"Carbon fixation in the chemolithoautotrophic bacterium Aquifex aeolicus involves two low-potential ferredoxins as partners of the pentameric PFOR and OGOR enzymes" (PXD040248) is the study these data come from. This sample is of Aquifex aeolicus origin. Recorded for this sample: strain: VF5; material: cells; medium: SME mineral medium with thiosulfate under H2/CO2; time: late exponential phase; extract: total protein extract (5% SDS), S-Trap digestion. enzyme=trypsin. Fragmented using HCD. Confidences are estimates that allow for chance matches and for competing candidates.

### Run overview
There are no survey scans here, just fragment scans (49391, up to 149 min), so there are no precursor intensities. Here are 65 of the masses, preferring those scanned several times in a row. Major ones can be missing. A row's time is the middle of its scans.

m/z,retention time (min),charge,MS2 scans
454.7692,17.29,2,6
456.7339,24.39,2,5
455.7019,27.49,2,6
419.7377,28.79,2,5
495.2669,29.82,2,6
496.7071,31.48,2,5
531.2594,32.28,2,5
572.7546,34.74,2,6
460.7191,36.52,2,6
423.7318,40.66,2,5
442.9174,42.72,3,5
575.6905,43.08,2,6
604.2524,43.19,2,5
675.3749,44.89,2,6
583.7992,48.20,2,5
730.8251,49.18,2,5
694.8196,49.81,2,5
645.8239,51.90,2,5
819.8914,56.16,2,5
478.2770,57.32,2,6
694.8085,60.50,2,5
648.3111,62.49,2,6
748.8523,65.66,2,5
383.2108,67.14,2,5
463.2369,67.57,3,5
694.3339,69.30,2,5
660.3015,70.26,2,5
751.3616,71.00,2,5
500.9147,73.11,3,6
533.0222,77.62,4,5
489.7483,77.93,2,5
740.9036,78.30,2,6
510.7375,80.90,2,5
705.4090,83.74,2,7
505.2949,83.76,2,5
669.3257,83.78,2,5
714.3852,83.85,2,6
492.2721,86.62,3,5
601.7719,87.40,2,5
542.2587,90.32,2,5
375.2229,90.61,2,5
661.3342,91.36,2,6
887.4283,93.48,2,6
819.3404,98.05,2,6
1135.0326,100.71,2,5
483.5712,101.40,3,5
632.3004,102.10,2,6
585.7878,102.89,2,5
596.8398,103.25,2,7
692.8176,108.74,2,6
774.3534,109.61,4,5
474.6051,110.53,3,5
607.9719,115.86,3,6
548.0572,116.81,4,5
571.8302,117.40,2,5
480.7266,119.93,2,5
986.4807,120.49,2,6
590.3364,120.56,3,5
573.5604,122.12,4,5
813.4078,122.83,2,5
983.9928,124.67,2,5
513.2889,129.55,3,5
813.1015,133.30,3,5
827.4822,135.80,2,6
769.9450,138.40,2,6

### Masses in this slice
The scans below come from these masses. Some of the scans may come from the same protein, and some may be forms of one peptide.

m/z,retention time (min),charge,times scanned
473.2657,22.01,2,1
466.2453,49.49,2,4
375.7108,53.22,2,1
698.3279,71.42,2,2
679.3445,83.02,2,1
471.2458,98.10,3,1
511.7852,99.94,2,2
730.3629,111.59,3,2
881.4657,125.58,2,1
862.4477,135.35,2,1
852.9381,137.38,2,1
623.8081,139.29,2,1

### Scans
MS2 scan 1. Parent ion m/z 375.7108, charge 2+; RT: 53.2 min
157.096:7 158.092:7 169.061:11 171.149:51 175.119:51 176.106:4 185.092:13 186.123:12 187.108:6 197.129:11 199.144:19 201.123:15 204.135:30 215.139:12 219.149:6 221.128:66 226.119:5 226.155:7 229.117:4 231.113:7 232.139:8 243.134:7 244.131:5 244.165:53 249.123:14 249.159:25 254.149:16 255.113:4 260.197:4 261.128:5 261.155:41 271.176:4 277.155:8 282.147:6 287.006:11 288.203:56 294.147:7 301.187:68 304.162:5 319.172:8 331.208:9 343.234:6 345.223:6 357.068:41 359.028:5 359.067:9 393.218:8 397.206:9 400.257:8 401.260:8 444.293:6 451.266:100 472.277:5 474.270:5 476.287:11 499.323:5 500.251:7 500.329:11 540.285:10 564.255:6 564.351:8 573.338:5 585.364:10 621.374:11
Explained peaks: none
Peptide: no confident match

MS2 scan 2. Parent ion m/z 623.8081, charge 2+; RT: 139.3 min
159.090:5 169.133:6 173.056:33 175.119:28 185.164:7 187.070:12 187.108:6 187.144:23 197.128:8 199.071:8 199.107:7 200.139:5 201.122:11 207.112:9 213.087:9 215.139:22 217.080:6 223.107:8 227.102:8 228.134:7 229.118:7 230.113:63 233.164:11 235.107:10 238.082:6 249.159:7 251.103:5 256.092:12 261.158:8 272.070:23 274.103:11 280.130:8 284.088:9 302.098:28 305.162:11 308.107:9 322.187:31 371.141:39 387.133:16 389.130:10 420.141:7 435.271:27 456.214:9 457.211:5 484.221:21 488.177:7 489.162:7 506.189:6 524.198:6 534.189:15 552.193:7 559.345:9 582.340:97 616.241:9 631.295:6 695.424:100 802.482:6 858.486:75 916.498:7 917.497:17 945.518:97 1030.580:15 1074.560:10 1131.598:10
Explained peaks:
| m/z | ion |
|---|---|
| 175.12 | y1 +R |
| 322.19 | y2 +F |
| 435.27 | y3 +I |
| 582.34 | y4 +F |
| 695.42 | y5 +I |
| 858.49 | y6 +Y |
| 945.52 | y7 +S |
| 1074.56 | y8 +E |
| 173.06 | b2 +N[+0.9840]G |
| 302.10 | b3 +E |
| 389.13 | b4 +S |
| 552.19 | b5 +Y |
| 305.16 | y2-NH3 |
| 284.09 | b3-H2O |
| 274.10 | a3 |
| 524.20 | a5 |
| 187.07 | int GE |
| 199.07 | int ES-H2O |
| 217.08 | int ES |
| 223.11 | int SY-CO |
| 233.16 | int IF-CO |
| 251.10 | int SY |
| 261.16 | int IF |
Peptide: N[+0.9840]GESYIFIFR (confident)

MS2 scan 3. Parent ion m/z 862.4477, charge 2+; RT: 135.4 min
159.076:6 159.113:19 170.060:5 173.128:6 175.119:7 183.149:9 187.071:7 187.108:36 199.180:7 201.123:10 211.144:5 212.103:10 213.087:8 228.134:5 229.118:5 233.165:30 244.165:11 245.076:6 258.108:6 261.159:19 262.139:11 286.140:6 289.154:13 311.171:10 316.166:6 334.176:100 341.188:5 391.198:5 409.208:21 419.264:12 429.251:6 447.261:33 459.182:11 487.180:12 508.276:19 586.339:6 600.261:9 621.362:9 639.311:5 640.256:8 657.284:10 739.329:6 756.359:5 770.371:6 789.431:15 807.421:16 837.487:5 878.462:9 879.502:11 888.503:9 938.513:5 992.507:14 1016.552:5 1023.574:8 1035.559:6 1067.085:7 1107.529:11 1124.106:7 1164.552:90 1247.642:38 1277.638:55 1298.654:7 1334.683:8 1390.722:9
Explained peaks:
| m/z | ion |
|---|---|
| 262.14 | y2 +DK |
| 409.21 | y3 +F |
| 508.28 | y4 +V |
| 621.36 | y5 +I |
| 807.42 | y7 +GE |
| 878.46 | y8 +A |
| 992.51 | y9 +N |
| 1107.53 | y10 +D |
| 1164.55 | y11 +G |
| 1277.64 | y12 +I |
| 1390.72 | y13 +I |
| 187.11 | b2 +SV |
| 334.18 | b3 +F |
| 447.26 | b4 +I |
| 391.20 | y3-H2O |
| 316.17 | b3-H2O |
| 429.25 | b4-H2O |
| 1298.65 | b13-NH3 |
| 159.11 | a2 |
| 419.26 | a4 |
| 159.08 | int GE-CO |
| 187.07 | int GE |
| 233.17 | int FI-CO |
| 258.11 | int AGE |
| 261.16 | int FI |
| 286.14 | int IGD |
Peptide: SVFIIGDNAGEIVFDK (confident)

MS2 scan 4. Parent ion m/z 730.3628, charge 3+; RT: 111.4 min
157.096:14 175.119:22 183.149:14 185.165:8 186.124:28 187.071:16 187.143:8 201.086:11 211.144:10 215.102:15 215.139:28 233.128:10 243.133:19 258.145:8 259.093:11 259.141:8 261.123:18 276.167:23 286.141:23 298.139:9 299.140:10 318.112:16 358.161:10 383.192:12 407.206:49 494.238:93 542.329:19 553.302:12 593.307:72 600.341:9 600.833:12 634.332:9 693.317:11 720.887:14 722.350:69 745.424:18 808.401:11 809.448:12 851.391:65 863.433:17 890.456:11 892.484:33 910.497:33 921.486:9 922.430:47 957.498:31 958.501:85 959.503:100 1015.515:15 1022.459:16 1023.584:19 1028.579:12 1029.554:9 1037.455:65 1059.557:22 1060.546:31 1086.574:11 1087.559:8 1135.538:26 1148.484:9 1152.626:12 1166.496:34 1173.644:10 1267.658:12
Explained peaks:
| m/z | ion |
|---|---|
| 175.12 | y1 +R |
| 276.17 | y2 +T |
| 407.21 | y3 +M |
| 494.24 | y4 +S |
| 593.31 | y5 +V |
| 722.35 | y6 +E |
| 851.39 | y7 +E |
| 922.43 | y8 +A |
| 1037.46 | y9 +D |
| 1166.50 | y10 +E |
| 186.12 | b2 +GK |
| 809.45 | b8 |
| 910.50 | b9 +T |
| 1023.58 | b10 +L |
| 1152.63 | b11 +E |
| 1267.66 | b12 +D |
| 634.33 | b12++ |
| 259.14 | y2-NH3 |
| 1148.48 | y10-H2O |
| 892.48 | b9-H2O |
| 183.15 | int PI-CO |
| 187.07 | int DA |
| 187.14 | int TL-CO |
| 201.09 | int AE |
| 211.14 | int PI |
| 215.14 | int TL |
| 243.13 | int LE |
| 259.09 | int EE |
| 358.16 | int LED |
Peptide: GKPILNDATLEDAEEVSMTR (confident)

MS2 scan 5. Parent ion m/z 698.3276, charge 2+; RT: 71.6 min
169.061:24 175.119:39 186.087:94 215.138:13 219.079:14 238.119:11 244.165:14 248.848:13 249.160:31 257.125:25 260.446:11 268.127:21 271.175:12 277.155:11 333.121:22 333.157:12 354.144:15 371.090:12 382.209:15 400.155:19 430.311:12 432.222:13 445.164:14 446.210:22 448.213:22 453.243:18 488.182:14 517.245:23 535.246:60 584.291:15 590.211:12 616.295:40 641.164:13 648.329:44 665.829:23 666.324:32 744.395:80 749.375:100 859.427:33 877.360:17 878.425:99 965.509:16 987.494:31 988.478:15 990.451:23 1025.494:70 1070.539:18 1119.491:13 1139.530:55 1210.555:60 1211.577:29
Explained peaks:
| m/z | ion |
|---|---|
| 175.12 | y1 +R |
| 448.21 | y4 +SAD |
| 535.25 | y5 +S |
| 648.33 | y6 +L |
| 749.38 | y7 +T |
| 878.43 | y8 +E |
| 1025.49 | y9 +F |
| 1139.53 | y10 +N |
| 1210.56 | y11 +A |
| 186.09 | b2 +GQ |
| 257.13 | b3 +A |
| 169.06 | b2-NH3 |
| 354.14 | b4-NH3 |
| 215.14 | int TL |
| 333.16 | int ANF |
Peptide: GQANFETLSSADR (confident)

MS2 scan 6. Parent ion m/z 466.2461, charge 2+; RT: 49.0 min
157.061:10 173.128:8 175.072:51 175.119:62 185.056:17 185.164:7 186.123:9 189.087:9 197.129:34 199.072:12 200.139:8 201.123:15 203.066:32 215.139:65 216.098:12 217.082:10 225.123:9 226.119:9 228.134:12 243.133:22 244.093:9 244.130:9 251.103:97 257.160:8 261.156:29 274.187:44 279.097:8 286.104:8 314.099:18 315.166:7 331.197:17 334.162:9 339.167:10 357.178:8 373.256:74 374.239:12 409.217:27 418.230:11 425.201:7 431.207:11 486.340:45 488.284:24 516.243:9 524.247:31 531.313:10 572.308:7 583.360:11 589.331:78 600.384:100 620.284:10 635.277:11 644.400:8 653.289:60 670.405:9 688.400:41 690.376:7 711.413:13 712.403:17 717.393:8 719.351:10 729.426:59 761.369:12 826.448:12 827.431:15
Explained peaks:
| m/z | ion |
|---|---|
| 175.12 | y1 +R |
| 274.19 | y2 +V |
| 373.26 | y3 +V |
| 486.34 | y4 +L |
| 600.38 | y5 +N |
| 729.43 | y6 +E |
| 203.07 | b2 +DS |
| 257.16 | y2-NH3 |
| 583.36 | y5-NH3 |
| 711.41 | y6-H2O |
| 712.40 | y6-NH3 |
| 185.06 | b2-H2O |
| 314.10 | b3-H2O |
| 175.07 | a2 |
| 339.17 | int ENL-H2O |
| 357.18 | int ENL |
Peptide: DSENLVVR (confident)

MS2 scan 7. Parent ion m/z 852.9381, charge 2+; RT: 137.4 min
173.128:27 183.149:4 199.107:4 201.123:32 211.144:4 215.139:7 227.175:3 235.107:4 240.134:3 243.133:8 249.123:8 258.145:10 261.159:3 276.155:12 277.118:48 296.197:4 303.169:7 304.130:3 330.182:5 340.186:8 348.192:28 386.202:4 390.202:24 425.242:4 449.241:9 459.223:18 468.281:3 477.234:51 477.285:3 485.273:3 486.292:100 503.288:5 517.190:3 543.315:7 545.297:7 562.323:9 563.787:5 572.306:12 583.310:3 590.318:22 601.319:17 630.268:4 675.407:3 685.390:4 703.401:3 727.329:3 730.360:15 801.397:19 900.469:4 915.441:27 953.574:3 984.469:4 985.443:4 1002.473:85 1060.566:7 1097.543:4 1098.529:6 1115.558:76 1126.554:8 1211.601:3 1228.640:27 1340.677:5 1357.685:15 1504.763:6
Explained peaks:
| m/z | ion |
|---|---|
| 276.16 | y2 +EK |
| 486.29 | y4 +PI |
| 601.32 | y5 +D |
| 730.36 | y6 +E |
| 801.40 | y7 +A |
| 915.44 | y8 +N |
| 1002.47 | y9 +S |
| 1115.56 | y10 +L |
| 1228.64 | y11 +I |
| 1357.69 | y12 +E |
| 1504.76 | y13 +F |
| 201.12 | b2 +SL |
| 348.19 | b3 +F |
| 477.23 | b4 +E |
| 590.32 | b5 +I |
| 703.40 | b6 +L |
| 258.15 | y2-H2O |
| 468.28 | y4-H2O |
| 583.31 | y5-H2O |
| 984.47 | y9-H2O |
| 985.44 | y9-NH3 |
| 1097.54 | y10-H2O |
| 1098.53 | y10-NH3 |
| 330.18 | b3-H2O |
| 459.22 | b4-H2O |
| 572.31 | b5-H2O |
| 685.39 | b6-H2O |
| 173.13 | a2 |
| 449.24 | a4 |
| 562.32 | a5 |
| 675.41 | a6 |
| 183.15 | int PI-CO |
| 211.14 | int PI |
| 215.14 | int EI-CO |
| 227.18 | int IL |
| 243.13 | int EI |
| 249.12 | int FE-CO |
| 261.16 | int LF |
| 277.12 | int FE |
| 340.19 | int PIE |
| 386.20 | int LSNA |
| 390.20 | int LFE |
| 503.29 | int LFEI |
Peptide: SLFEILSNAEDPIEK (confident)

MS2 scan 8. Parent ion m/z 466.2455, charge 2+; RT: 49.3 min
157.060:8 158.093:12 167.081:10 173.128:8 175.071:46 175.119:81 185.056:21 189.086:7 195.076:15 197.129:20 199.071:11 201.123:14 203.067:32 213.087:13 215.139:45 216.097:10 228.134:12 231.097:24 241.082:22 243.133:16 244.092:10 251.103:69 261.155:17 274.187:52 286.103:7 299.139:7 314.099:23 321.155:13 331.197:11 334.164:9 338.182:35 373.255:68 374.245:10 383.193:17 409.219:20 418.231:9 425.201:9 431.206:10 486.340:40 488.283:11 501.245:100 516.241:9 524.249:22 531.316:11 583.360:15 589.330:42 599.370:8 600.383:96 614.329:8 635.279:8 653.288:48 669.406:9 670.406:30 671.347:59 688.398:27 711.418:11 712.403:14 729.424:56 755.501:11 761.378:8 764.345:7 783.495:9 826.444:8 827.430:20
The same precursor as scan 6 and at about the same time. The peaks in common include that scan's b2, y1, y2, y3, y4, y5 and y6.
Explained peaks:
| m/z | ion |
|---|---|
| 175.12 | y1 +R |
| 274.19 | y2 +V |
| 373.26 | y3 +V |
| 486.34 | y4 +L |
| 600.38 | y5 +N |
| 729.42 | y6 +E |
| 203.07 | b2 +DS |
| 158.09 | y1-NH3 |
| 583.36 | y5-NH3 |
| 711.42 | y6-H2O |
| 712.40 | y6-NH3 |
| 185.06 | b2-H2O |
| 314.10 | b3-H2O |
| 175.07 | a2 |
Peptide: DSENLVVR (confident)

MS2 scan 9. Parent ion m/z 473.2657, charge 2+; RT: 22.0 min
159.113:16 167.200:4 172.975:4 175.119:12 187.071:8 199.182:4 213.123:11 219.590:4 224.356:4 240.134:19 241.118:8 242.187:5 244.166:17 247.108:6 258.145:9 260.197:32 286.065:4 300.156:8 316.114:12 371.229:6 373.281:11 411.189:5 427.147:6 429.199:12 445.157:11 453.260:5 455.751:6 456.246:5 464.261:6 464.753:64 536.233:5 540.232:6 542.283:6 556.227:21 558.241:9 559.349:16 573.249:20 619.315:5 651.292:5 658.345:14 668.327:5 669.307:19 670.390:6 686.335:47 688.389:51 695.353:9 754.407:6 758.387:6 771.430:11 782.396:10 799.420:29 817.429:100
Explained peaks:
| m/z | ion |
|---|---|
| 260.20 | y2 +LK |
| 373.28 | y3 +I |
| 559.35 | y5 +GE |
| 688.39 | y6 +E |
| 817.43 | y7 +E |
| 258.15 | b2 +KE |
| 573.25 | b5 +EGE |
| 686.34 | b6 +I |
| 799.42 | b7 +L |
| 242.19 | y2-H2O |
| 240.13 | b2-H2O |
| 241.12 | b2-NH3 |
| 556.23 | b5-NH3 |
| 668.33 | b6-H2O |
| 669.31 | b6-NH3 |
| 782.40 | b7-NH3 |
| 658.35 | a6 |
| 771.43 | a7 |
| 464.26 | precursor-H2O++ |
| 464.75 | precursor-NH3++ |
| 187.07 | int EG |
| 300.16 | int GEI |
| 316.11 | int EEG |
| 429.20 | int EGEI |
| 445.16 | int EEGE |
Peptide: KEEGEILK (confident)

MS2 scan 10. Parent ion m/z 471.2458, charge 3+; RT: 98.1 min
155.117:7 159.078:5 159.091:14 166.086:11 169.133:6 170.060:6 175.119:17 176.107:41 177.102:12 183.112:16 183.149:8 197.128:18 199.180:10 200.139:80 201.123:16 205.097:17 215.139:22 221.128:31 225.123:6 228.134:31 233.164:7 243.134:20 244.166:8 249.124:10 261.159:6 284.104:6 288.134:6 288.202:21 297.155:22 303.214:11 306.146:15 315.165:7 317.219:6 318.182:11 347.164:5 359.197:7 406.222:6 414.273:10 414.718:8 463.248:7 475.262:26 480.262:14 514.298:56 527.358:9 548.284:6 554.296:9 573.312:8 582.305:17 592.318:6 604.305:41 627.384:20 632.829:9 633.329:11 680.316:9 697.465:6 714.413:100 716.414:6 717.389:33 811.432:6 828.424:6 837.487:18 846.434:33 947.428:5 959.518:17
Explained peaks:
| m/z | ion |
|---|---|
| 303.21 | y2 +RK |
| 475.26 | y4 +GD |
| 604.31 | y5 +E |
| 717.39 | y6 +I |
| 359.20 | y6++ |
| 846.43 | y7 +E |
| 959.52 | y8 +L |
| 480.26 | y8++ |
| 582.31 | y10++ +GF |
| 632.83 | y11++ +T |
| 249.12 | b2 +FT |
| 306.15 | b3 +G |
| 828.42 | y7-H2O |
| 414.72 | y7-H2O++ |
| 288.13 | b3-H2O |
| 548.28 | b5-H2O |
| 221.13 | a2 |
| 318.18 | int GFL |
| 633.33 | y11++ isotope |
Peptide: FTGFLEIEGDRK (confident)
Looks chimeric with: NLSIPELR [z=2] - y1 175.12, b2 228.13, y2 288.20, b3 315.17, y4 514.30, y5 627.38, y6 714.41

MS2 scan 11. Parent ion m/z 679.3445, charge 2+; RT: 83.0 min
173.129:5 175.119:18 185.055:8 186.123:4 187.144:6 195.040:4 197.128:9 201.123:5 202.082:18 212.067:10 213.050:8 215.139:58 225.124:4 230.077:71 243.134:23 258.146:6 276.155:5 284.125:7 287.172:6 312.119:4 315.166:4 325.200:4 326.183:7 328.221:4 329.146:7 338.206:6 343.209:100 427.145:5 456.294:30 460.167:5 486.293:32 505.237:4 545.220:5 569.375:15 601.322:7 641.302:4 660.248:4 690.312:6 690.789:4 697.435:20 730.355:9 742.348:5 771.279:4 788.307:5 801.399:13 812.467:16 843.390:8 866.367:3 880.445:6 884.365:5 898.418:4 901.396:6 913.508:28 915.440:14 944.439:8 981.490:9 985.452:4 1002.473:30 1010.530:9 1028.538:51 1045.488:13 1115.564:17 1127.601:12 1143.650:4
Against scan 7, the neutral mass is about 347.19 Da lighter. The peaks in common include that scan's y2, y4, y5, y6, y7, y8, y9 and y10. Moved by the same mass: scan 7's b5 to 243.13 (b2 here).
Explained peaks:
| m/z | ion |
|---|---|
| 276.16 | y2 +EK |
| 486.29 | y4 +PI |
| 601.32 | y5 +D |
| 730.36 | y6 +E |
| 801.40 | y7 +A |
| 915.44 | y8 +N |
| 1002.47 | y9 +S |
| 1115.56 | y10 +L |
| 243.13 | b2 +EI |
| 258.15 | y2-H2O |
| 898.42 | y8-NH3 |
| 985.45 | y9-NH3 |
| 225.12 | b2-H2O |
| 338.21 | b3-H2O |
| 215.14 | a2 |
| 328.22 | a3 |
| 315.17 | int LSN |
Peptide: EILSNAEDPIEK (confident)

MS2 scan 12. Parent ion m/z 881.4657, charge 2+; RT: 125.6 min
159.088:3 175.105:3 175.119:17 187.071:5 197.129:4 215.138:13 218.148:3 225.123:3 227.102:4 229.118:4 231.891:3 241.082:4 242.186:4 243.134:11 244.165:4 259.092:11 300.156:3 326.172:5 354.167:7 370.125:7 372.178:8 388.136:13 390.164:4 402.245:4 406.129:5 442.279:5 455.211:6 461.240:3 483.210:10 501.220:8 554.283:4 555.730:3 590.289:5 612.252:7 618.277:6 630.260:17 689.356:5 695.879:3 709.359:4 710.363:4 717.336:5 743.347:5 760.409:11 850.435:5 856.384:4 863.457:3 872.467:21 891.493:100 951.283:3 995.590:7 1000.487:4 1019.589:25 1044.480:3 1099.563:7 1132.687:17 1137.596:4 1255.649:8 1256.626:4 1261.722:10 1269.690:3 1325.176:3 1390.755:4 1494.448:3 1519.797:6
Explained peaks:
| m/z | ion |
|---|---|
| 175.12 | y1 +R |
| 891.49 | y7 |
| 1019.59 | y8 +K |
| 1132.69 | y9 +L |
| 1261.72 | y10 +E |
| 1390.76 | y11 +E |
| 695.88 | y11++ |
| 1519.80 | y12 +E |
| 760.41 | y12++ |
| 243.13 | b2 +EI |
| 372.18 | b3 +E |
| 501.22 | b4 +E |
| 630.26 | b5 +E |
| 743.35 | b6 +L |
| 225.12 | b2-H2O |
| 354.17 | b3-H2O |
| 483.21 | b4-H2O |
| 612.25 | b5-H2O |
| 215.14 | a2 |
| 872.47 | precursor-H2O++ |
| 241.08 | int EE-H2O |
| 242.19 | int LK |
| 259.09 | int EE |
| 370.13 | int EEE-H2O |
| 388.14 | int EEE |
Peptide: EIEEELKPYTEILR (confident)

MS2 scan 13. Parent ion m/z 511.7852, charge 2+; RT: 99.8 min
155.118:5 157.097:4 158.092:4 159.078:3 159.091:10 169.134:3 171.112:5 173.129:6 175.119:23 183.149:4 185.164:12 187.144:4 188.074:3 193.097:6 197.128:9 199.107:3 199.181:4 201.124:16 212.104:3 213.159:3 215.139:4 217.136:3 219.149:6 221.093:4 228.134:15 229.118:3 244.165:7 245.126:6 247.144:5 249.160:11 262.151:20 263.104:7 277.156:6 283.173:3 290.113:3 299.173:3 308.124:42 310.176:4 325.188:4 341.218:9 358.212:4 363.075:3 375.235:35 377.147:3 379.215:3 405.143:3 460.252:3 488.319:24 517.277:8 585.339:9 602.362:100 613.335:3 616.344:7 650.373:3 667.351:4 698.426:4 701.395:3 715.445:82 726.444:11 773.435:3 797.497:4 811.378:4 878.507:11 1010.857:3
Explained peaks:
| m/z | ion |
|---|---|
| 175.12 | y1 +R |
| 262.15 | y2 +S |
| 375.24 | y3 +I |
| 488.32 | y4 +L |
| 602.36 | y5 +N |
| 715.45 | y6 +L |
| 878.51 | y7 +Y |
| 308.12 | b3 +SGY |
| 158.09 | y1-NH3 |
| 245.13 | y2-NH3 |
| 358.21 | y3-NH3 |
| 585.34 | y5-NH3 |
| 698.43 | y6-NH3 |
| 290.11 | b3-H2O |
| 173.13 | int IS-CO |
| 193.10 | int GY-CO |
| 201.12 | int IS |
| 221.09 | int GY |
| 228.13 | int LN |
| 249.16 | int YL-CO |
| 277.16 | int YL |
| 341.22 | int LNL |
Peptide: SGYLNLISR (confident)

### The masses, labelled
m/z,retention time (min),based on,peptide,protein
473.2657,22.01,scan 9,KEEGEILK,Uncharacterized protein (O67510)
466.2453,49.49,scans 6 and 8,DSENLVVR,Uncharacterized protein (O67510)
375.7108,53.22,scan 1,unlabelled,-
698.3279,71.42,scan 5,GQANFETLSSADR,Damage-control phosphatase ARMT1-like metal-binding domain-containing protein (O67042)
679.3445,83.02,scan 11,EILSNAEDPIEK,Uncharacterized protein (O67510)
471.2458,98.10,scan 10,FTGFLEIEGDRK,Uncharacterized protein (O67510)
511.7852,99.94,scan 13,SGYLNLISR,Uncharacterized protein (O67510)
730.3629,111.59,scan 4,GKPILNDATLEDAEEVSMTR,Damage-control phosphatase ARMT1-like metal-binding domain-containing protein (O67042)
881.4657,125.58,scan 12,EIEEELKPYTEILR,Uncharacterized protein (O67510)
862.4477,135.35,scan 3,SVFIIGDNAGEIVFDK,Damage-control phosphatase ARMT1-like metal-binding domain-containing protein (O67042)
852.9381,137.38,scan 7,SLFEILSNAEDPIEK,Uncharacterized protein (O67510)
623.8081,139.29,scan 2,N[+0.9840]GESYIFIFR,Uncharacterized protein (O67510)

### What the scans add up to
- Scans 2, 6, 7, 8, 9, 10, 11, 12 and 13: 8 peptides of Uncharacterized protein (aq_1562, O67510). These scans cover residues 24-32, 136-150, 205-216, 303-312, 373-380, 404-411 and 432-445 of its 460 residues.
- Scans 3, 4 and 5: 3 peptides of Damage-control phosphatase ARMT1-like metal-binding domain-containing protein (aq_893, O67042). These scans cover residues 148-163, 182-201 and 238-250 of its 283 residues.